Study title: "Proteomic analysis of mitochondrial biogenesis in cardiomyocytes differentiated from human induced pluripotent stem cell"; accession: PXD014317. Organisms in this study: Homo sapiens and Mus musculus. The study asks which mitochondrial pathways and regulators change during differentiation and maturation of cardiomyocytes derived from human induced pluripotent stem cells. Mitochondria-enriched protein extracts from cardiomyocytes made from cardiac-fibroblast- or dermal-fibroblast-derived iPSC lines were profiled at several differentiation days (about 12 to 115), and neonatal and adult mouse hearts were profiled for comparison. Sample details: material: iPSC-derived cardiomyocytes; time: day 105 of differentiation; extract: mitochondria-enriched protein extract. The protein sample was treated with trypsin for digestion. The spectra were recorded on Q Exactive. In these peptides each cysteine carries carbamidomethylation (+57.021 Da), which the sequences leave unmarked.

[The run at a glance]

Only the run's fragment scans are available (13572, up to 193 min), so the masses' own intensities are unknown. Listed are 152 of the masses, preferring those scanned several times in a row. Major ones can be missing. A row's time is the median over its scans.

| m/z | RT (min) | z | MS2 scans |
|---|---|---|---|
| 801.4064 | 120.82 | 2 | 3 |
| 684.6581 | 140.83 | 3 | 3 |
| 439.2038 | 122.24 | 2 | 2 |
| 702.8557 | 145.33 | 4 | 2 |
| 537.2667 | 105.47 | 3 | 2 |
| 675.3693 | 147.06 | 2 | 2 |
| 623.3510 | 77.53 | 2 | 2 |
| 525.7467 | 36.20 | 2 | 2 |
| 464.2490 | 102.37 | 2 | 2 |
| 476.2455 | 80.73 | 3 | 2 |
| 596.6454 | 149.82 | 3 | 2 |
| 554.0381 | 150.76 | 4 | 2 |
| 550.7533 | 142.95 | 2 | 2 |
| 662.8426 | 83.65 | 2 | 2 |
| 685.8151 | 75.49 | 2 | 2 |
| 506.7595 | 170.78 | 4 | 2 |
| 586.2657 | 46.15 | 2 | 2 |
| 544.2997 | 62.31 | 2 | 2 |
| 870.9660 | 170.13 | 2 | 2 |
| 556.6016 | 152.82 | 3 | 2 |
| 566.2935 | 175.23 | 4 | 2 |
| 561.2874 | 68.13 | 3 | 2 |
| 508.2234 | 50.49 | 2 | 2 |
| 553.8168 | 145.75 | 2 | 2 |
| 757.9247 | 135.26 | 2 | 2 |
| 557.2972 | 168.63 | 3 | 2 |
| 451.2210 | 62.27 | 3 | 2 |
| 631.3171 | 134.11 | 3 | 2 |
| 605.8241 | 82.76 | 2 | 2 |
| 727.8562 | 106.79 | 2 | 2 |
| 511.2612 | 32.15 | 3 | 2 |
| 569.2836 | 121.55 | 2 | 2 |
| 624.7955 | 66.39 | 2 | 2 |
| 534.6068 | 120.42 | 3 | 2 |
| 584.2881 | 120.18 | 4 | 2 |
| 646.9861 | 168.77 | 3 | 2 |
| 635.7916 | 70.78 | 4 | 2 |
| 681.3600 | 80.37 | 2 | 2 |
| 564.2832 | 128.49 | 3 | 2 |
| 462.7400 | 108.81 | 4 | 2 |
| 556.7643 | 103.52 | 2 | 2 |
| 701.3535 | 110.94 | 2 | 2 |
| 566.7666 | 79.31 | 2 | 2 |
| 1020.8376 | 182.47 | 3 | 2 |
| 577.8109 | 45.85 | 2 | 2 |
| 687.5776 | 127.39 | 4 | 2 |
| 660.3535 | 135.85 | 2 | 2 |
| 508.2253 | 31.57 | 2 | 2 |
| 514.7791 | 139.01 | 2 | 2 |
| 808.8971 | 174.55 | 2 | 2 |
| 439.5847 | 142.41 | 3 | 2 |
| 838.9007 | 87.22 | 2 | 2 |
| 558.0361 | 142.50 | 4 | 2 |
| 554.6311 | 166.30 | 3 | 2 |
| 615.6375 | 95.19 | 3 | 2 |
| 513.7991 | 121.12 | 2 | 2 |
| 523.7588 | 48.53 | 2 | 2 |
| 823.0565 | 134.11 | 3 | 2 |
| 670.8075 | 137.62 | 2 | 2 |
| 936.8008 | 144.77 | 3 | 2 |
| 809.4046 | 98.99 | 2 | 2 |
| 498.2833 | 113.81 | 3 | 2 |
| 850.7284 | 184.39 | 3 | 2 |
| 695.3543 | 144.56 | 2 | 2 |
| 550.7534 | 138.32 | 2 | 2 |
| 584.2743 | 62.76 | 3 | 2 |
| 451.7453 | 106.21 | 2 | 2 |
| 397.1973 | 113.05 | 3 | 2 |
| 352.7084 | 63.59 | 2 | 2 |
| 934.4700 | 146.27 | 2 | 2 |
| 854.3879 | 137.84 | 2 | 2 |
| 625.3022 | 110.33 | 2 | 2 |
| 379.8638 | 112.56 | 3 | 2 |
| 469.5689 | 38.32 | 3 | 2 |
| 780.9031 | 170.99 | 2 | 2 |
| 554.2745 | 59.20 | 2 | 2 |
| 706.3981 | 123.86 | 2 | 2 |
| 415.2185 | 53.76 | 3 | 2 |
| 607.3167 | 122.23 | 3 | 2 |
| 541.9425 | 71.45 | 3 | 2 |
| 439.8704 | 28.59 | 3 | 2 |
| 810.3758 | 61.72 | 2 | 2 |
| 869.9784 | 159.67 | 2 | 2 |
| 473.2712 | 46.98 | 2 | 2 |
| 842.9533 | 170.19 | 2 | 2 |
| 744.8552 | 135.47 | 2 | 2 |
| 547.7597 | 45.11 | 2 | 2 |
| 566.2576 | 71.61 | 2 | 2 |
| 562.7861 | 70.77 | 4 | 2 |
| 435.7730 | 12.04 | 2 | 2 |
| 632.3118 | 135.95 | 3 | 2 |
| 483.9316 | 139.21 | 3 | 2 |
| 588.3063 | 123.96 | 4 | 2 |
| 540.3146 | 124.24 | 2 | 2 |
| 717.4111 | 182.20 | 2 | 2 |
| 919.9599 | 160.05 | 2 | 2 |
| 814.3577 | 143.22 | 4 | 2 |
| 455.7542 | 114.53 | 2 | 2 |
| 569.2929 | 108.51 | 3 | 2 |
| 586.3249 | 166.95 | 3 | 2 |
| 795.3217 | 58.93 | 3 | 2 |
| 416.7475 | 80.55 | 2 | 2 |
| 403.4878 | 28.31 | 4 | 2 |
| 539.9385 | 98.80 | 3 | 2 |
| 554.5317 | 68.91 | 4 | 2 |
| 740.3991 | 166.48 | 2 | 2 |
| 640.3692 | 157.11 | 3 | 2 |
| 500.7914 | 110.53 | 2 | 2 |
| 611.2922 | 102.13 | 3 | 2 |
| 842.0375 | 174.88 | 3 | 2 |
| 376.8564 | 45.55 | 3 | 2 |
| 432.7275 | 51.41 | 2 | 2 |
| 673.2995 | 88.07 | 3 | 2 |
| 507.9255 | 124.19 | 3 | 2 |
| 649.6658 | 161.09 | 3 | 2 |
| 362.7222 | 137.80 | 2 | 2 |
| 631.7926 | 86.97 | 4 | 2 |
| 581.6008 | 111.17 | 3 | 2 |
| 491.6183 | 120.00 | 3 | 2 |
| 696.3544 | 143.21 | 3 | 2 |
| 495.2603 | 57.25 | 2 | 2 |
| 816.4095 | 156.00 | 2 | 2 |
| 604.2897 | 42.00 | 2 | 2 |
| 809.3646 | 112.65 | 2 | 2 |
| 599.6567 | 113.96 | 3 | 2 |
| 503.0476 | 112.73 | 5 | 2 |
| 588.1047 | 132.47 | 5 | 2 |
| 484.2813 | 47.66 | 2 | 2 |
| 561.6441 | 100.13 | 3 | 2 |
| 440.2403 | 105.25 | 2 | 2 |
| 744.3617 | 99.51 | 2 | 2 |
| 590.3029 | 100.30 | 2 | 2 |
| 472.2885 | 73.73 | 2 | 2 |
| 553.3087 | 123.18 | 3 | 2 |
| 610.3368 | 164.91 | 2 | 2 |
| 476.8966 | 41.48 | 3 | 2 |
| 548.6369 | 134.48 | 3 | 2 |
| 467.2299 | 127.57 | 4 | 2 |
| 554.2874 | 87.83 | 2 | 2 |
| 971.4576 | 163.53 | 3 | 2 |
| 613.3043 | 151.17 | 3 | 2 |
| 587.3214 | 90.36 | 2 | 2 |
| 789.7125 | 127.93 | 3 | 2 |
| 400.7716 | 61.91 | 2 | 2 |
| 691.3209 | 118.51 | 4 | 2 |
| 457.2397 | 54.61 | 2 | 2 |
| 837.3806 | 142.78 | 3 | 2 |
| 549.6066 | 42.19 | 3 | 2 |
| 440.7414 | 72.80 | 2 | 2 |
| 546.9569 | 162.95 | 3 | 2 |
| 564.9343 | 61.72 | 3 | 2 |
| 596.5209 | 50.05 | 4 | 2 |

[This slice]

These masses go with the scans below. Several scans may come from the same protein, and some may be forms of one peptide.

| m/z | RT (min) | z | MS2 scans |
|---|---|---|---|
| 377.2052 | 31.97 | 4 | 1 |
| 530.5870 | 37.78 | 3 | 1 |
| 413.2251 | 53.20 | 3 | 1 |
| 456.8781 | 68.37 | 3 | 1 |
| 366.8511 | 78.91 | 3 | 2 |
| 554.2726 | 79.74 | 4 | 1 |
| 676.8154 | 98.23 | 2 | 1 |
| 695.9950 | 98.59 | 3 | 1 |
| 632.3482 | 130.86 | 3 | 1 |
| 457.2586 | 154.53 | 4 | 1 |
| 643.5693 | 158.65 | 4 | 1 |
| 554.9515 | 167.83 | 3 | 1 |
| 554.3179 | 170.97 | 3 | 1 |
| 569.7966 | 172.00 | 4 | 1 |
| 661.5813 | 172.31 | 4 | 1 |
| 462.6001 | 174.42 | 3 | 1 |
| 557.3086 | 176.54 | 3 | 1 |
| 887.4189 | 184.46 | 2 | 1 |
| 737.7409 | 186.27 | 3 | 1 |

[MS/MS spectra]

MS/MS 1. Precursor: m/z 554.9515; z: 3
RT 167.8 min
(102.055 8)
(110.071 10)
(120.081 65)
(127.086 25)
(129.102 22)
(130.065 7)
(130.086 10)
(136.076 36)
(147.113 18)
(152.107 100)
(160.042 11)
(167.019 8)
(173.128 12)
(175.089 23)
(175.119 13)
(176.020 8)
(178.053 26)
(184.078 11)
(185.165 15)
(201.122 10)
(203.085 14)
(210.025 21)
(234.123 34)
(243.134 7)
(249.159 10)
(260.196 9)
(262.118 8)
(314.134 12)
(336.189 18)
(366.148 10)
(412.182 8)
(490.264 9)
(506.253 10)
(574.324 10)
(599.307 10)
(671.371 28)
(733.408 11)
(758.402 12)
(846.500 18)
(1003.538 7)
Proposed sequence: AMYLPDTLSPADQLK
Est. probability: 0.99
From: Mitochondrial proton/calcium exchanger protein (LETM1, O95202)
Assigned peaks:
(102.055 8) [none]
(110.071 10) [none]
(120.081 65) [none]
(127.086 25) [none]
(129.102 22) [y1-H2O]
(130.065 7) [none]
(130.086 10) [y1-NH3]
(136.076 36) [Imm-Y]
(147.113 18) [y1]
(152.107 100) [none]
(160.042 11) [none]
(167.019 8) [none]
(173.128 12) [none]
(175.089 23) [a2]
(175.119 13) [none]
(176.020 8) [none]
(178.053 26) [none]
(184.078 11) [none]
(185.165 15) [none]
(201.122 10) [none]
(203.085 14) [b2]
(210.025 21) [none]
(234.123 34) [none]
(243.134 7) [none]
(249.159 10) [none]
(260.196 9) [y2]
(262.118 8) [none]
(314.134 12) [internal PDT]
(336.189 18) [y6^2]
(366.148 10) [b3]
(412.182 8) [internal PADQ]
(490.264 9) [none]
(506.253 10) [none]
(574.324 10) [y5]
(599.307 10) [none]
(671.371 28) [y6]
(733.408 11) [none]
(758.402 12) [y7]
(846.500 18) [none]
(1003.538 7) [none]

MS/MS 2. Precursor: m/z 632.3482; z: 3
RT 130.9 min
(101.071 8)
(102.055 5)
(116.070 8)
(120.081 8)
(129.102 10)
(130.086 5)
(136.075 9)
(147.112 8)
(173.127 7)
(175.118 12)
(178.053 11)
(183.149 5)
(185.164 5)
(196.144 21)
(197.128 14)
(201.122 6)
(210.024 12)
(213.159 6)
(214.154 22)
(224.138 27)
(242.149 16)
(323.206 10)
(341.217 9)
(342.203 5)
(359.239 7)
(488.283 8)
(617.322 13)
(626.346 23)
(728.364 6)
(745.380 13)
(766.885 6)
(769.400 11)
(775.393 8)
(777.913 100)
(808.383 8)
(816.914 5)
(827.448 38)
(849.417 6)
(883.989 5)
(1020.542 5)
Proposed sequence: QLVPIRDQSLQEELAR
Est. probability: 0.99
From: Alpha-actinin-2 (ACTN2, P35609)
Assigned peaks:
(101.071 8) [a1]
(102.055 5) [Imm-E]
(116.070 8) [none]
(120.081 8) [none]
(129.102 10) [none]
(130.086 5) [none]
(136.075 9) [none]
(147.112 8) [none]
(173.127 7) [internal SL-CO]
(175.118 12) [y1]
(178.053 11) [none]
(183.149 5) [none]
(185.164 5) [internal LV-CO]
(196.144 21) [none]
(197.128 14) [internal VP]
(201.122 6) [internal SL]
(210.024 12) [none]
(213.159 6) [internal LV]
(214.154 22) [a2]
(224.138 27) [b2-H2O]
(242.149 16) [b2]
(323.206 10) [b3-H2O]
(341.217 9) [b3]
(342.203 5) [none]
(359.239 7) [y3]
(488.283 8) [y4]
(617.322 13) [y5]
(626.346 23) [prec-H2O^3]
(728.364 6) [none]
(745.380 13) [y6]
(766.885 6) [none]
(769.400 11) [y13-NH3^2]
(775.393 8) [none]
(777.913 100) [y13^2]
(808.383 8) [none]
(816.914 5) [none]
(827.448 38) [y14^2]
(849.417 6) [none]
(883.989 5) [y15^2]
(1020.542 5) [b9-NH3]

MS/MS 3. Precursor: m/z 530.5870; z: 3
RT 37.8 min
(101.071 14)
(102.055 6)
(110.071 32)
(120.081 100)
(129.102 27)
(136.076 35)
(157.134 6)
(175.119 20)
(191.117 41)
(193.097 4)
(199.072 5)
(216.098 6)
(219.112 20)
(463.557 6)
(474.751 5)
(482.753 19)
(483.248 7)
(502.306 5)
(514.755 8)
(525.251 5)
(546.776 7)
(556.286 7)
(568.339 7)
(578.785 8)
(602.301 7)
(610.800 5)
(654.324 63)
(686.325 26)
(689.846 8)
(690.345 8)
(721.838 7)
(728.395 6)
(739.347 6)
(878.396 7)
Proposed sequence: FASQQGM(ox)TAYGTRR
Est. probability: 0.90
From: Calponin-1 (CNN1, P51911)
Assigned peaks:
(101.071 14) [Imm-Q]
(102.055 6) [none]
(110.071 32) [none]
(120.081 100) [Imm-F]
(129.102 27) [none]
(136.076 35) [Imm-Y]
(157.134 6) [none]
(175.119 20) [y1]
(191.117 41) [a2]
(193.097 4) [none]
(199.072 5) [none]
(216.098 6) [internal SQ]
(219.112 20) [b2]
(463.557 6) [none]
(474.751 5) [none]
(482.753 19) [y9-CH4SO^2]
(483.248 7) [none]
(502.306 5) [none]
(514.755 8) [y9^2]
(525.251 5) [none]
(546.776 7) [none]
(556.286 7) [none]
(568.339 7) [none]
(578.785 8) [y10^2]
(602.301 7) [none]
(610.800 5) [none]
(654.324 63) [y12-CH4SO^2]
(686.325 26) [y12^2]
(689.846 8) [y13-CH4SO^2]
(690.345 8) [y13-CH4SO^2 M+1]
(721.838 7) [y13^2]
(728.395 6) [none]
(739.347 6) [none]
(878.396 7) [none]

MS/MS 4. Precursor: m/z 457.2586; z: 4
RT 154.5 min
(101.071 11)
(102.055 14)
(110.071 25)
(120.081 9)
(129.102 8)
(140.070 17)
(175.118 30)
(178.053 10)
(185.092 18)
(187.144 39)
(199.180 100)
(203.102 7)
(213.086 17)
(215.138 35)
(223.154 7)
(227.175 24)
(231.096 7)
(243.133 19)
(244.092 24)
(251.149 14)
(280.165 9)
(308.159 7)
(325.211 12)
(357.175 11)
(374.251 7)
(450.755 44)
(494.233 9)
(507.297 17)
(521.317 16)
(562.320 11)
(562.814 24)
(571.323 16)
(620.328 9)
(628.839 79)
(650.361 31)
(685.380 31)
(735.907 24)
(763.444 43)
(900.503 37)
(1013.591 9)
Proposed sequence: LLETIDQLHLEFAKR
Est. probability: 0.99
From: Alpha-actinin-2 (ACTN2, P35609)
Assigned peaks:
(101.071 11) [Imm-Q]
(102.055 14) [Imm-E]
(110.071 25) [Imm-H]
(120.081 9) [Imm-F]
(129.102 8) [none]
(140.070 17) [none]
(175.118 30) [y1]
(178.053 10) [none]
(185.092 18) [none]
(187.144 39) [internal TI-CO]
(199.180 100) [a2]
(203.102 7) [internal ET-CO]
(213.086 17) [internal ET-H2O]
(215.138 35) [internal TI]
(223.154 7) [internal LH-CO]
(227.175 24) [b2]
(231.096 7) [internal ET]
(243.133 19) [internal LE]
(244.092 24) [internal DQ]
(251.149 14) [internal LH]
(280.165 9) [none]
(308.159 7) [none]
(325.211 12) [none]
(357.175 11) [internal IDQ]
(374.251 7) [y3]
(450.755 44) [y7^2]
(494.233 9) [internal DQLH]
(507.297 17) [y8^2]
(521.317 16) [y4]
(562.320 11) [y9-H2O^2]
(562.814 24) [y9-NH3^2]
(571.323 16) [y9^2]
(620.328 9) [y10-NH3^2]
(628.839 79) [y10^2]
(650.361 31) [y5]
(685.380 31) [b6]
(735.907 24) [y12^2]
(763.444 43) [y6]
(900.503 37) [y7]
(1013.591 9) [y8]

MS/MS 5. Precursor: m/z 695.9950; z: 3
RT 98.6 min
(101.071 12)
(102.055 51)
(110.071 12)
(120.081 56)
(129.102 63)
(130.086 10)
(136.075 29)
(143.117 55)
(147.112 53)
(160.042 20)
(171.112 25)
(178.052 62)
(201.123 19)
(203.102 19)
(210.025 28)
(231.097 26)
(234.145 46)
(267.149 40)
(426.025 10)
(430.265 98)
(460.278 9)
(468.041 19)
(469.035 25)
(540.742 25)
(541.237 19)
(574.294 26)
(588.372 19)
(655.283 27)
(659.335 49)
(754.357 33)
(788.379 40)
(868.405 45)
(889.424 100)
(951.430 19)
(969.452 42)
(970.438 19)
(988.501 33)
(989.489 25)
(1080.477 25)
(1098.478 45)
Proposed sequence: AVSMHEVNTEVTENDPVSK
Est. probability: 0.99
From: Sodium/calcium exchanger 1 (SLC8A1, P32418)
Assigned peaks:
(101.071 12) [none]
(102.055 51) [Imm-E]
(110.071 12) [Imm-H]
(120.081 56) [none]
(129.102 63) [y1-H2O]
(130.086 10) [y1-NH3]
(136.075 29) [none]
(143.117 55) [a2]
(147.112 53) [y1]
(160.042 20) [none]
(171.112 25) [b2]
(178.052 62) [none]
(201.123 19) [internal VT]
(203.102 19) [internal TE-CO]
(210.025 28) [none]
(231.097 26) [internal TE]
(234.145 46) [y2]
(267.149 40) [none]
(426.025 10) [none]
(430.265 98) [y4]
(460.278 9) [none]
(468.041 19) [none]
(469.035 25) [none]
(540.742 25) [b10-H2O^2]
(541.237 19) [b10-NH3^2]
(574.294 26) [none]
(588.372 19) [none]
(655.283 27) [b6]
(659.335 49) [y6]
(754.357 33) [b7]
(788.379 40) [y7]
(868.405 45) [b8]
(889.424 100) [y8]
(951.430 19) [b9-H2O]
(969.452 42) [b9]
(970.438 19) [b18^2]
(988.501 33) [y9]
(989.489 25) [none]
(1080.477 25) [b10-H2O]
(1098.478 45) [b10]

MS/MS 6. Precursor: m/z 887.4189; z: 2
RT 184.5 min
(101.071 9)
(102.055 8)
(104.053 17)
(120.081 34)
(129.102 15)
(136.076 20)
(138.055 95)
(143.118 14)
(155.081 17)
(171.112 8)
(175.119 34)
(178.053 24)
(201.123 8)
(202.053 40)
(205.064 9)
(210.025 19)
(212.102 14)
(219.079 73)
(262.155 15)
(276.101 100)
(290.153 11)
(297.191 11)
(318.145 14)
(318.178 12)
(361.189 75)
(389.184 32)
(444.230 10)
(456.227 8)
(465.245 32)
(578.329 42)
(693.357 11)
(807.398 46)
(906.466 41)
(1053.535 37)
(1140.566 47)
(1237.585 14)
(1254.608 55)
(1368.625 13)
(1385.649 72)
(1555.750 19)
Proposed sequence: AM(ox)GIMNSFLNDIFER
Est. probability: 0.99
From: Putative histone H2B type 2-C (H2BC20P, Q6DN03) (or a close relative)
Assigned peaks:
(101.071 9) [none]
(102.055 8) [Imm-E]
(104.053 17) [Imm-M]
(120.081 34) [Imm-F]
(129.102 15) [none]
(136.076 20) [none]
(138.055 95) [none]
(143.118 14) [internal GI-CO]
(155.081 17) [b2-CH4SO]
(171.112 8) [internal GI]
(175.119 34) [y1]
(178.053 24) [none]
(201.123 8) [none]
(202.053 40) [none]
(205.064 9) [internal M(ox)G]
(210.025 19) [none]
(212.102 14) [b3-CH4SO]
(219.079 73) [b2]
(262.155 15) [none]
(276.101 100) [b3]
(290.153 11) [none]
(297.191 11) [none]
(318.145 14) [internal M(ox)GI]
(318.178 12) [none]
(361.189 75) [a4]
(389.184 32) [b4]
(444.230 10) [none]
(456.227 8) [b5-CH4SO]
(465.245 32) [none]
(578.329 42) [none]
(693.357 11) [none]
(807.398 46) [none]
(906.466 41) [y7]
(1053.535 37) [y8]
(1140.566 47) [y9]
(1237.585 14) [y10-NH3]
(1254.608 55) [y10]
(1368.625 13) [y11-NH3]
(1385.649 72) [y11]
(1555.750 19) [y13]

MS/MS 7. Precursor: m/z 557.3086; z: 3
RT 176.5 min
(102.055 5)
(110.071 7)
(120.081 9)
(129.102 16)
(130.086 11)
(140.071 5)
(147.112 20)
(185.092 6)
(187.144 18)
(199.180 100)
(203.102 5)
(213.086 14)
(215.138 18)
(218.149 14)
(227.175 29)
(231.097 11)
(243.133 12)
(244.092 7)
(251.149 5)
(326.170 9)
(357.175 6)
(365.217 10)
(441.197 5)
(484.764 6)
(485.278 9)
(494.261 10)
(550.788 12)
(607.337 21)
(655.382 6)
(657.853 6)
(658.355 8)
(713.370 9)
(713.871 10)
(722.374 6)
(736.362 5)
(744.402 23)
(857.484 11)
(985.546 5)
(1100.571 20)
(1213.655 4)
Relative to scan 4, this peptide measures about 156.10 Da lighter. Shared peaks include scan 4's b2. Moved by the same mass: that scan's y3 to 218.149 (y2 here), y4 to 365.217 (y3 here), y5 to 494.261 (y4 here), y6 to 607.337 (y5 here), y7 to 744.402 (y6 here).
Proposed sequence: LLETIDQLHLEFAK
Est. probability: 0.99
From: Alpha-actinin-2 (ACTN2, P35609)
Assigned peaks:
(102.055 5) [Imm-E]
(110.071 7) [Imm-H]
(120.081 9) [Imm-F]
(129.102 16) [y1-H2O]
(130.086 11) [y1-NH3]
(140.071 5) [none]
(147.112 20) [y1]
(185.092 6) [none]
(187.144 18) [internal TI-CO]
(199.180 100) [a2]
(203.102 5) [internal ET-CO]
(213.086 14) [internal ET-H2O]
(215.138 18) [internal TI]
(218.149 14) [y2]
(227.175 29) [b2]
(231.097 11) [internal ET]
(243.133 12) [internal LE]
(244.092 7) [internal DQ]
(251.149 5) [internal LH]
(326.170 9) [none]
(357.175 6) [internal IDQ]
(365.217 10) [y3]
(441.197 5) [none]
(484.764 6) [y8-NH3^2]
(485.278 9) [none]
(494.261 10) [y4]
(550.788 12) [y9^2]
(607.337 21) [y5]
(655.382 6) [none]
(657.853 6) [y11^2]
(658.355 8) [y11^2 M+1]
(713.370 9) [y12-H2O^2]
(713.871 10) [y12-H2O^2 M+1]
(722.374 6) [y12^2]
(736.362 5) [none]
(744.402 23) [y6]
(857.484 11) [y7]
(985.546 5) [y8]
(1100.571 20) [y9]
(1213.655 4) [y10]

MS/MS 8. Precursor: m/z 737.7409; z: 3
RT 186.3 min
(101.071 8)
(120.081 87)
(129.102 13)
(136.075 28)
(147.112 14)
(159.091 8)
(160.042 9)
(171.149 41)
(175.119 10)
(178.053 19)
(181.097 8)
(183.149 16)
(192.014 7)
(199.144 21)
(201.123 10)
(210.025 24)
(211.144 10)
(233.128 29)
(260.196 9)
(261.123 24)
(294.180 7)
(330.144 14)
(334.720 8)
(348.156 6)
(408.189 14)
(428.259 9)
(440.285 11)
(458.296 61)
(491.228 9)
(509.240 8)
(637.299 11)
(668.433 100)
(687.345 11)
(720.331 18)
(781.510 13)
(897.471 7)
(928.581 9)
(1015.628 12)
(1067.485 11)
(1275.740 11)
Proposed sequence: VVPYFTQTPYSFLPLPTIK
Est. probability: 0.99
From: Basement membrane-specific heparan sulfate proteoglycan core protein (HSPG2, P98160)
Assigned peaks:
(101.071 8) [Imm-Q]
(120.081 87) [Imm-F]
(129.102 13) [y1-H2O]
(136.075 28) [Imm-Y]
(147.112 14) [y1]
(159.091 8) [none]
(160.042 9) [none]
(171.149 41) [a2]
(175.119 10) [none]
(178.053 19) [none]
(181.097 8) [none]
(183.149 16) [internal LP-CO]
(192.014 7) [none]
(199.144 21) [b2]
(201.123 10) [none]
(210.025 24) [none]
(211.144 10) [internal LP]
(233.128 29) [internal PY-CO]
(260.196 9) [y2]
(261.123 24) [internal PY]
(294.180 7) [none]
(330.144 14) [internal PYS-H2O]
(334.720 8) [y6^2]
(348.156 6) [internal PYS]
(408.189 14) [internal PYF]
(428.259 9) [none]
(440.285 11) [y4-H2O]
(458.296 61) [y4]
(491.228 9) [none]
(509.240 8) [internal PYFT]
(637.299 11) [internal PYFTQ]
(668.433 100) [y6]
(687.345 11) [none]
(720.331 18) [none]
(781.510 13) [y7]
(897.471 7) [none]
(928.581 9) [y8]
(1015.628 12) [none]
(1067.485 11) [none]
(1275.740 11) [y11]

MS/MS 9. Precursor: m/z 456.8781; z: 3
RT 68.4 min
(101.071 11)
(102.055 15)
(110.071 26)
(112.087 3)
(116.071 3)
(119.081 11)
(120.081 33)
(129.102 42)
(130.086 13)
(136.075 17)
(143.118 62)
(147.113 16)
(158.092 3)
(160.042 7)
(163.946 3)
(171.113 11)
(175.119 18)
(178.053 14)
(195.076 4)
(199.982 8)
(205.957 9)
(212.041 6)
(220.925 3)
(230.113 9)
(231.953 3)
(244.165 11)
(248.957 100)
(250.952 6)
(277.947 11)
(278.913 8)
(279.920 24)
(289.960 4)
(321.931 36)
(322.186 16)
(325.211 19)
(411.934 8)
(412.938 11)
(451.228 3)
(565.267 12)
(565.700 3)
Proposed sequence: GITQEQM(ox)NEFR
Est. probability: 0.99
From: Alpha-actinin-2 (ACTN2, P35609)
Assigned peaks:
(101.071 11) [Imm-Q]
(102.055 15) [Imm-E]
(110.071 26) [none]
(112.087 3) [Imm-R-NH3]
(116.071 3) [none]
(119.081 11) [none]
(120.081 33) [Imm-F]
(129.102 42) [none]
(130.086 13) [none]
(136.075 17) [none]
(143.118 62) [a2]
(147.113 16) [none]
(158.092 3) [y1-NH3]
(160.042 7) [none]
(163.946 3) [none]
(171.113 11) [b2]
(175.119 18) [y1]
(178.053 14) [none]
(195.076 4) [none]
(199.982 8) [none]
(205.957 9) [none]
(212.041 6) [none]
(220.925 3) [none]
(230.113 9) [none]
(231.953 3) [none]
(244.165 11) [a3]
(248.957 100) [none]
(250.952 6) [none]
(277.947 11) [none]
(278.913 8) [none]
(279.920 24) [none]
(289.960 4) [none]
(321.931 36) [none]
(322.186 16) [y2]
(325.211 19) [none]
(411.934 8) [none]
(412.938 11) [none]
(451.228 3) [y3]
(565.267 12) [y4]
(565.700 3) [none]

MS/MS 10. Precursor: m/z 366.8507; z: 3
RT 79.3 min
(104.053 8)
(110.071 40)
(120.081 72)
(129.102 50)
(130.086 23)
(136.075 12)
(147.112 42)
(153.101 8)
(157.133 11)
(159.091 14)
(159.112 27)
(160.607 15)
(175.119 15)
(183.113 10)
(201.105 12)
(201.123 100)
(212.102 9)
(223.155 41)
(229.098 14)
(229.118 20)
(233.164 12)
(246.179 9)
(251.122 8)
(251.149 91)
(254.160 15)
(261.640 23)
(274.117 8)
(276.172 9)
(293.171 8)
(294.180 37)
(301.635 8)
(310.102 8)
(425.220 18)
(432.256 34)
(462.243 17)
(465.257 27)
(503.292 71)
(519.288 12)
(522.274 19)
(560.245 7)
Proposed sequence: HLPNDPMFK
Est. probability: 0.99
From: Citrate synthase, mitochondrial (CS, O75390)
Assigned peaks:
(104.053 8) [Imm-M]
(110.071 40) [Imm-H]
(120.081 72) [Imm-F]
(129.102 50) [y1-H2O]
(130.086 23) [y1-NH3]
(136.075 12) [none]
(147.112 42) [y1]
(153.101 8) [none]
(157.133 11) [none]
(159.091 14) [none]
(159.112 27) [none]
(160.607 15) [none]
(175.119 15) [none]
(183.113 10) [none]
(201.105 12) [internal PM-CO]
(201.123 100) [none]
(212.102 9) [internal PN]
(223.155 41) [a2]
(229.098 14) [internal PM]
(229.118 20) [none]
(233.164 12) [none]
(246.179 9) [none]
(251.122 8) [none]
(251.149 91) [b2]
(254.160 15) [none]
(261.640 23) [y4^2]
(274.117 8) [none]
(276.172 9) [y2-H2O]
(293.171 8) [none]
(294.180 37) [y2]
(301.635 8) [none]
(310.102 8) [none]
(425.220 18) [y3]
(432.256 34) [none]
(462.243 17) [b4]
(465.257 27) [none]
(503.292 71) [none]
(519.288 12) [none]
(522.274 19) [y4]
(560.245 7) [b5-NH3]

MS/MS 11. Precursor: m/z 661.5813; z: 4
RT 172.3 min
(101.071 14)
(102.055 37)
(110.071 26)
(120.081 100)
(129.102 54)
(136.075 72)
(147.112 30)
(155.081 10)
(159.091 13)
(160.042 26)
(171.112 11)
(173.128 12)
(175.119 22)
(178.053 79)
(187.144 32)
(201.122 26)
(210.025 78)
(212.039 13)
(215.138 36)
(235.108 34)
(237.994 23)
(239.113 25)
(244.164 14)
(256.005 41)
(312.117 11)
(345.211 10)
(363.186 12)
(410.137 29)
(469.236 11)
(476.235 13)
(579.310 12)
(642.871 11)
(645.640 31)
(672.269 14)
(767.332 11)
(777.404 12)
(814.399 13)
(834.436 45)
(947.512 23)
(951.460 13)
Proposed sequence: DFM(ox)YVSQDPKDQLLLGPTYATPK
Est. probability: 0.90
From: Trifunctional enzyme subunit beta, mitochondrial (HADHB, P55084)
Assigned peaks:
(101.071 14) [Imm-Q]
(102.055 37) [none]
(110.071 26) [none]
(120.081 100) [Imm-F]
(129.102 54) [y1-H2O]
(136.075 72) [Imm-Y]
(147.112 30) [y1]
(155.081 10) [none]
(159.091 13) [none]
(160.042 26) [none]
(171.112 11) [none]
(173.128 12) [none]
(175.119 22) [none]
(178.053 79) [none]
(187.144 32) [none]
(201.122 26) [none]
(210.025 78) [none]
(212.039 13) [none]
(215.138 36) [none]
(235.108 34) [a2]
(237.994 23) [none]
(239.113 25) [none]
(244.164 14) [y2]
(256.005 41) [none]
(312.117 11) [none]
(345.211 10) [y3]
(363.186 12) [none]
(410.137 29) [b3]
(469.236 11) [internal QDPK]
(476.235 13) [none]
(579.310 12) [y5]
(642.871 11) [y12-NH3^2]
(645.640 31) [none]
(672.269 14) [b5]
(767.332 11) [none]
(777.404 12) [y7]
(814.399 13) [none]
(834.436 45) [y8]
(947.512 23) [y9]
(951.460 13) [none]

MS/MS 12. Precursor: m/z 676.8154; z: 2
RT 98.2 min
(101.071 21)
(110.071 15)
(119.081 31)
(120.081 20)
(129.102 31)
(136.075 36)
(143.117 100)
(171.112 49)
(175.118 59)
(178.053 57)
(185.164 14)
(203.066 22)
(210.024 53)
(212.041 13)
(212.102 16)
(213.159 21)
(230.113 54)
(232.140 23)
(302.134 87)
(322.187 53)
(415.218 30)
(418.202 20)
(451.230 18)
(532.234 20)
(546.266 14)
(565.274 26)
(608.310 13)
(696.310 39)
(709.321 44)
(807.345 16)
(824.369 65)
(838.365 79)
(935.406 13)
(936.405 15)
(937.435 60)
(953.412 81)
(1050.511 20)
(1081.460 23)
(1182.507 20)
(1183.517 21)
Relative to scan 9, this peptide measures about 16.00 Da lighter. Shared peaks include scan 9's b2, y1, y2, y3 and y4.
Proposed sequence: GITQEQMNEFR
Est. probability: 0.99
From: Alpha-actinin-2 (ACTN2, P35609)
Assigned peaks:
(101.071 21) [Imm-Q]
(110.071 15) [none]
(119.081 31) [none]
(120.081 20) [Imm-F]
(129.102 31) [none]
(136.075 36) [none]
(143.117 100) [a2]
(171.112 49) [b2]
(175.118 59) [y1]
(178.053 57) [none]
(185.164 14) [none]
(203.066 22) [none]
(210.024 53) [none]
(212.041 13) [none]
(212.102 16) [internal TQ-H2O]
(213.159 21) [none]
(230.113 54) [internal TQ]
(232.140 23) [none]
(302.134 87) [none]
(322.187 53) [y2]
(415.218 30) [none]
(418.202 20) [none]
(451.230 18) [y3]
(532.234 20) [y8-H2O^2]
(546.266 14) [none]
(565.274 26) [y4]
(608.310 13) [none]
(696.310 39) [y5]
(709.321 44) [none]
(807.345 16) [y6-NH3]
(824.369 65) [y6]
(838.365 79) [none]
(935.406 13) [y7-H2O]
(936.405 15) [y7-H2O M+1]
(937.435 60) [none]
(953.412 81) [y7]
(1050.511 20) [none]
(1081.460 23) [y8]
(1182.507 20) [y9]
(1183.517 21) [y9 M+1]

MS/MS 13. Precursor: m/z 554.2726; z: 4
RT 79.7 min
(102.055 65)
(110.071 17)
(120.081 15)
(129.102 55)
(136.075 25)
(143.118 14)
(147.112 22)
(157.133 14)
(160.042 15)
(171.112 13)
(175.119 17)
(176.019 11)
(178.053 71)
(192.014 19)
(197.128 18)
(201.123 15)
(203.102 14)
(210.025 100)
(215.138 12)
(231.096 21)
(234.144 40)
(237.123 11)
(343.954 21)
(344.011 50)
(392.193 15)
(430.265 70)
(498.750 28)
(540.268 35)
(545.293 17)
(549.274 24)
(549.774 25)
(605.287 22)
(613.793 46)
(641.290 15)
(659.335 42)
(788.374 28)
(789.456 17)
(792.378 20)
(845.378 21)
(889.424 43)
Against scan 5, this peptide measures about 128.10 Da heavier. Recurring here: scan 5's y1, y2, y4, y6, y7 and y8.
Proposed sequence: KAVSMHEVNTEVTENDPVSK
Est. probability: 0.99
From: Sodium/calcium exchanger 1 (SLC8A1, P32418)
Assigned peaks:
(102.055 65) [Imm-E]
(110.071 17) [Imm-H]
(120.081 15) [none]
(129.102 55) [y1-H2O]
(136.075 25) [none]
(143.118 14) [internal AV-CO]
(147.112 22) [y1]
(157.133 14) [none]
(160.042 15) [none]
(171.112 13) [internal AV]
(175.119 17) [none]
(176.019 11) [none]
(178.053 71) [none]
(192.014 19) [none]
(197.128 18) [internal PV]
(201.123 15) [internal VT]
(203.102 14) [internal TE-CO]
(210.025 100) [none]
(215.138 12) [none]
(231.096 21) [internal TE]
(234.144 40) [y2]
(237.123 11) [none]
(343.954 21) [none]
(344.011 50) [none]
(392.193 15) [b7^2]
(430.265 70) [y4]
(498.750 28) [b9^2]
(540.268 35) [b10-H2O^2]
(545.293 17) [y5]
(549.274 24) [b10^2]
(549.774 25) [prec-H2O^4]
(605.287 22) [none]
(613.793 46) [b11^2]
(641.290 15) [none]
(659.335 42) [y6]
(788.374 28) [y7]
(789.456 17) [none]
(792.378 20) [none]
(845.378 21) [none]
(889.424 43) [y8]

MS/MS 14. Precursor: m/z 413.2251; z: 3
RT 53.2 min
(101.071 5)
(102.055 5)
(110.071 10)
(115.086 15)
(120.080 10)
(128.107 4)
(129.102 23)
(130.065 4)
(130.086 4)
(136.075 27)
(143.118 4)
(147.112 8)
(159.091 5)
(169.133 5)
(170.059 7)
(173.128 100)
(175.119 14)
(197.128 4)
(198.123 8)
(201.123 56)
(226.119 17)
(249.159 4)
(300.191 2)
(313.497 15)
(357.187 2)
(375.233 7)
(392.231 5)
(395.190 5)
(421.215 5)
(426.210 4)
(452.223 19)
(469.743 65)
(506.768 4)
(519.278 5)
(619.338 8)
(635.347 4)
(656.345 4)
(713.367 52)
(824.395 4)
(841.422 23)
Proposed sequence: SIVPQGGSHSLR
Est. probability: 0.99
From: Basement membrane-specific heparan sulfate proteoglycan core protein (HSPG2, P98160)
Assigned peaks:
(101.071 5) [Imm-Q]
(102.055 5) [none]
(110.071 10) [Imm-H]
(115.086 15) [none]
(120.080 10) [none]
(128.107 4) [none]
(129.102 23) [none]
(130.065 4) [none]
(130.086 4) [none]
(136.075 27) [none]
(143.118 4) [none]
(147.112 8) [none]
(159.091 5) [none]
(169.133 5) [internal VP-CO]
(170.059 7) [none]
(173.128 100) [a2]
(175.119 14) [y1]
(197.128 4) [internal VP]
(198.123 8) [internal PQ-CO]
(201.123 56) [b2]
(226.119 17) [internal PQ]
(249.159 4) [none]
(300.191 2) [b3]
(313.497 15) [y9^3]
(357.187 2) [y7^2]
(375.233 7) [y3]
(392.231 5) [none]
(395.190 5) [none]
(421.215 5) [y8^2]
(426.210 4) [none]
(452.223 19) [none]
(469.743 65) [y9^2]
(506.768 4) [none]
(519.278 5) [y10^2]
(619.338 8) [prec^2]
(635.347 4) [none]
(656.345 4) [y6]
(713.367 52) [y7]
(824.395 4) [y8-NH3]
(841.422 23) [y8]

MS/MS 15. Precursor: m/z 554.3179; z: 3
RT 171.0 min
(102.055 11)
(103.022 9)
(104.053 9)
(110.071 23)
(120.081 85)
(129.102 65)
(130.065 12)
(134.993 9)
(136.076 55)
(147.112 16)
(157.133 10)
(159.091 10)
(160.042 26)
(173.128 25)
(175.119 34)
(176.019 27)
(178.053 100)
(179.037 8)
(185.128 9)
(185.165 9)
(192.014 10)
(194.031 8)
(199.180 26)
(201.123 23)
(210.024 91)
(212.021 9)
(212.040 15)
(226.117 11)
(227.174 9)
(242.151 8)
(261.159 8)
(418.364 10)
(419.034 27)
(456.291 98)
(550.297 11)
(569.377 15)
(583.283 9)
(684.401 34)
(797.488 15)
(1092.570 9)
Proposed sequence: DKPGAGGPLALDIPALR
Est. probability: 0.90
From: Unconventional myosin-XVIIIb (MYO18B, Q8IUG5)
Assigned peaks:
(102.055 11) [none]
(103.022 9) [none]
(104.053 9) [none]
(110.071 23) [none]
(120.081 85) [none]
(129.102 65) [none]
(130.065 12) [none]
(134.993 9) [none]
(136.076 55) [none]
(147.112 16) [none]
(157.133 10) [none]
(159.091 10) [none]
(160.042 26) [none]
(173.128 25) [none]
(175.119 34) [y1]
(176.019 27) [none]
(178.053 100) [none]
(179.037 8) [none]
(185.128 9) [none]
(185.165 9) [none]
(192.014 10) [none]
(194.031 8) [none]
(199.180 26) [none]
(201.123 23) [none]
(210.024 91) [none]
(212.021 9) [none]
(212.040 15) [none]
(226.117 11) [b2-H2O]
(227.174 9) [none]
(242.151 8) [none]
(261.159 8) [none]
(418.364 10) [none]
(419.034 27) [none]
(456.291 98) [y4]
(550.297 11) [none]
(569.377 15) [y5]
(583.283 9) [b7]
(684.401 34) [y6]
(797.488 15) [y7]
(1092.570 9) [b12]

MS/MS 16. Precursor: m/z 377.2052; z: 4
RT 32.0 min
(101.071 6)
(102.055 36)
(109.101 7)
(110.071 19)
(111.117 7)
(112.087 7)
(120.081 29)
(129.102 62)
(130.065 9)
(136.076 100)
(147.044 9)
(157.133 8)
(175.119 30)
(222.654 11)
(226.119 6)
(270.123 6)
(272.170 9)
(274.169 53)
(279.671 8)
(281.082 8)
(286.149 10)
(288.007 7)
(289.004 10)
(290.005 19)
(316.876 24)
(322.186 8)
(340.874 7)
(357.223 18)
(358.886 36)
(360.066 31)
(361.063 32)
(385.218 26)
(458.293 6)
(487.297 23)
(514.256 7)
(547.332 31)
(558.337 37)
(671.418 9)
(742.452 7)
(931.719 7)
Proposed sequence: YNKDGSVAIASKPR
Est. probability: 0.90
From: Succinyl-CoA:3-ketoacid coenzyme A transferase 1, mitochondrial (Oxct1, Q9D0K2, Mus musculus)
Assigned peaks:
(101.071 6) [none]
(102.055 36) [none]
(109.101 7) [none]
(110.071 19) [none]
(111.117 7) [none]
(112.087 7) [Imm-R-NH3]
(120.081 29) [none]
(129.102 62) [none]
(130.065 9) [none]
(136.076 100) [Imm-Y]
(147.044 9) [none]
(157.133 8) [none]
(175.119 30) [y1]
(222.654 11) [none]
(226.119 6) [none]
(270.123 6) [none]
(272.170 9) [y2]
(274.169 53) [none]
(279.671 8) [y5^2]
(281.082 8) [none]
(286.149 10) [none]
(288.007 7) [none]
(289.004 10) [none]
(290.005 19) [none]
(316.876 24) [none]
(322.186 8) [none]
(340.874 7) [none]
(357.223 18) [none]
(358.886 36) [none]
(360.066 31) [none]
(361.063 32) [none]
(385.218 26) [none]
(458.293 6) [none]
(487.297 23) [y4]
(514.256 7) [none]
(547.332 31) [none]
(558.337 37) [y5]
(671.418 9) [y6]
(742.452 7) [y7]
(931.719 7) [none]

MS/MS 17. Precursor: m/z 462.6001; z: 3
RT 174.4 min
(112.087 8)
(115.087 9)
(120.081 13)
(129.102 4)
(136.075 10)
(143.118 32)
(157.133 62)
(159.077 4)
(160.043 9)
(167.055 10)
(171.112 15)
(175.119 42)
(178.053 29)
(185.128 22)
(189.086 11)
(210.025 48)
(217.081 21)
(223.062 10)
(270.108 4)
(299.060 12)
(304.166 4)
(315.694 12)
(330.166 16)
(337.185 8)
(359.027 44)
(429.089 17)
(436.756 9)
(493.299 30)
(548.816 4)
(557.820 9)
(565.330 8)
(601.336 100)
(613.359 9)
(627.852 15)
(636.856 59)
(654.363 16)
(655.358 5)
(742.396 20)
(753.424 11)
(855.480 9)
Proposed sequence: LASELLEWIRR
Est. probability: 0.99
From: Alpha-actinin-2 (ACTN2, P35609) (or a close relative)
Assigned peaks:
(112.087 8) [Imm-R-NH3]
(115.087 9) [none]
(120.081 13) [none]
(129.102 4) [none]
(136.075 10) [none]
(143.118 32) [none]
(157.133 62) [a2]
(159.077 4) [internal AS]
(160.043 9) [none]
(167.055 10) [none]
(171.112 15) [none]
(175.119 42) [y1]
(178.053 29) [none]
(185.128 22) [b2]
(189.086 11) [internal SE-CO]
(210.025 48) [none]
(217.081 21) [internal SE]
(223.062 10) [none]
(270.108 4) [none]
(299.060 12) [none]
(304.166 4) [none]
(315.694 12) [y4^2]
(330.166 16) [internal SEL]
(337.185 8) [none]
(359.027 44) [none]
(429.089 17) [none]
(436.756 9) [y6^2]
(493.299 30) [y7^2]
(548.816 4) [y8-H2O^2]
(557.820 9) [y8^2]
(565.330 8) [none]
(601.336 100) [y9^2]
(613.359 9) [y4-NH3]
(627.852 15) [y10-H2O^2]
(636.856 59) [y10^2]
(654.363 16) [none]
(655.358 5) [none]
(742.396 20) [y5-NH3]
(753.424 11) [none]
(855.480 9) [y6-NH3]

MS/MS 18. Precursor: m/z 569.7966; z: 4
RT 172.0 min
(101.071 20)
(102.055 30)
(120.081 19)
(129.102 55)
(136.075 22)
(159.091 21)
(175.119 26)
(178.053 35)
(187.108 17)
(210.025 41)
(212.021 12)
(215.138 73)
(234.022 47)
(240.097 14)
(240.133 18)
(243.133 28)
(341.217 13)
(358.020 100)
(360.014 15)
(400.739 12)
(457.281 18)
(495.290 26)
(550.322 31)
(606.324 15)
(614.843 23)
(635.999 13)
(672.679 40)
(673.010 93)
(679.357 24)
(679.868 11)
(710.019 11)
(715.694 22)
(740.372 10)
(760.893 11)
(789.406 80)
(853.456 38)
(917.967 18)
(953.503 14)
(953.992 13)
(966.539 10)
Proposed sequence: LEQAEKGYEEWLLNEIRR
Est. probability: 0.99
From: Alpha-actinin-2 (ACTN2, P35609) (or a close relative)
Assigned peaks:
(101.071 20) [Imm-Q]
(102.055 30) [Imm-E]
(120.081 19) [none]
(129.102 55) [none]
(136.075 22) [Imm-Y]
(159.091 21) [Imm-W]
(175.119 26) [y1]
(178.053 35) [none]
(187.108 17) [none]
(210.025 41) [none]
(212.021 12) [none]
(215.138 73) [a2]
(234.022 47) [none]
(240.097 14) [none]
(240.133 18) [none]
(243.133 28) [b2]
(341.217 13) [internal LLN]
(358.020 100) [none]
(360.014 15) [none]
(400.739 12) [y6^2]
(457.281 18) [y7^2]
(495.290 26) [none]
(550.322 31) [y8^2]
(606.324 15) [y9-NH3^2]
(614.843 23) [y9^2]
(635.999 13) [y15^3]
(672.679 40) [none]
(673.010 93) [none]
(679.357 24) [y10^2]
(679.868 11) [none]
(710.019 11) [none]
(715.694 22) [none]
(740.372 10) [none]
(760.893 11) [y11^2]
(789.406 80) [y12^2]
(853.456 38) [y13^2]
(917.967 18) [y14^2]
(953.503 14) [none]
(953.992 13) [none]
(966.539 10) [none]

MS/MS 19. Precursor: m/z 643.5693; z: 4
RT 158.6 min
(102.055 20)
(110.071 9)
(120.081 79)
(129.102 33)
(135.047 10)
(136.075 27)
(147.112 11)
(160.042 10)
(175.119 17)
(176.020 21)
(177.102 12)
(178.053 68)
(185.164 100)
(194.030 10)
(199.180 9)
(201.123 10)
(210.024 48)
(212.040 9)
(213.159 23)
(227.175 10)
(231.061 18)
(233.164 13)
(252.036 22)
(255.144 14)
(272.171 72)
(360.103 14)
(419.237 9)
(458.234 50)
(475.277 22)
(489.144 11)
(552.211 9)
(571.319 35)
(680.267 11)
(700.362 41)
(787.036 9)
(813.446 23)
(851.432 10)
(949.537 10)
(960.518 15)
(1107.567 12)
Proposed sequence: VIDDEEYEKNKTFFLEIGEPR
Est. probability: 0.60
Other possibilities: VIDDEEYEKNKTFFIEIGEPR 0.30
These differ only by I and L, which have the same mass.
From: Sodium/calcium exchanger 1 (SLC8A1, P32418)
Assigned peaks (best match):
(102.055 20) [Imm-E]
(110.071 9) [none]
(120.081 79) [Imm-F]
(129.102 33) [none]
(135.047 10) [none]
(136.075 27) [Imm-Y]
(147.112 11) [none]
(160.042 10) [none]
(175.119 17) [y1]
(176.020 21) [none]
(177.102 12) [none]
(178.053 68) [none]
(185.164 100) [a2]
(194.030 10) [none]
(199.180 9) [none]
(201.123 10) [none]
(210.024 48) [none]
(212.040 9) [none]
(213.159 23) [b2]
(227.175 10) [none]
(231.061 18) [internal DD]
(233.164 13) [none]
(252.036 22) [none]
(255.144 14) [y2-NH3]
(272.171 72) [y2]
(360.103 14) [internal DDE]
(419.237 9) [none]
(458.234 50) [y4]
(475.277 22) [none]
(489.144 11) [internal DDEE]
(552.211 9) [none]
(571.319 35) [y5]
(680.267 11) [none]
(700.362 41) [y6]
(787.036 9) [y19^3]
(813.446 23) [y7]
(851.432 10) [none]
(949.537 10) [none]
(960.518 15) [y8]
(1107.567 12) [none]

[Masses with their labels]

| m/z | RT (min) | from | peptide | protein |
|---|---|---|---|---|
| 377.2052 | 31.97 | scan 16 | YNKDGSVAIASKPR | Oxct1 |
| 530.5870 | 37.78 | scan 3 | FASQQGM(ox)TAYGTRR | CNN1 |
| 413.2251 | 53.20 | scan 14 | SIVPQGGSHSLR | HSPG2 |
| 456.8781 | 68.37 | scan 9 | GITQEQM(ox)NEFR | ACTN2 |
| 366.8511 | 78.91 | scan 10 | HLPNDPMFK | CS |
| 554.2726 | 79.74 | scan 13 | KAVSMHEVNTEVTENDPVSK | SLC8A1 |
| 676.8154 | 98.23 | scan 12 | GITQEQMNEFR | ACTN2 |
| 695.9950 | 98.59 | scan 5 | AVSMHEVNTEVTENDPVSK | SLC8A1 |
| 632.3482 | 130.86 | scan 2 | QLVPIRDQSLQEELAR | ACTN2 |
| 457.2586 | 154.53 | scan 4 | LLETIDQLHLEFAKR | ACTN2 |
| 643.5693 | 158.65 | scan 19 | VIDDEEYEKNKTFFLEIGEPR (I or L uncertain) | SLC8A1 |
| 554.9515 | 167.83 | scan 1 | AMYLPDTLSPADQLK | LETM1 |
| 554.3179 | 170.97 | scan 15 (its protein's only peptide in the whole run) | DKPGAGGPLALDIPALR | MYO18B (rests on one peptide) |
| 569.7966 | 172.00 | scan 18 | LEQAEKGYEEWLLNEIRR | ACTN2 (or a close relative) |
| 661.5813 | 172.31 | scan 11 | DFM(ox)YVSQDPKDQLLLGPTYATPK | HADHB |
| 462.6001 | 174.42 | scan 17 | LASELLEWIRR | ACTN2 (or a close relative) |
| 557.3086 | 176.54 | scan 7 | LLETIDQLHLEFAK | ACTN2 |
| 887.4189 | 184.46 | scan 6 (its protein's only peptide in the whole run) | AM(ox)GIMNSFLNDIFER | H2BC20P (or a close relative) (rests on one peptide) |
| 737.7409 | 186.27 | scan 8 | VVPYFTQTPYSFLPLPTIK | HSPG2 |

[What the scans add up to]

- Scans 2, 4, 7, 9, 12, 17 and 18: 6 peptides of Alpha-actinin-2 (ACTN2, P35609). These scans cover residues 289-299, 378-395, 510-524, 616-631 and 749-759 of its 894 residues. 2 of the peptides could also come from a close relative.
- Scans 5, 13 and 19: 3 peptides of Sodium/calcium exchanger 1 (SLC8A1, P32418). These scans cover residues 389-408 and 610-630 of its 973 residues.
- Scans 8 and 14: 2 peptides of Basement membrane-specific heparan sulfate proteoglycan core protein (HSPG2, P98160). These scans cover residues 1686-1697 and 3662-3680 of its 4391 residues.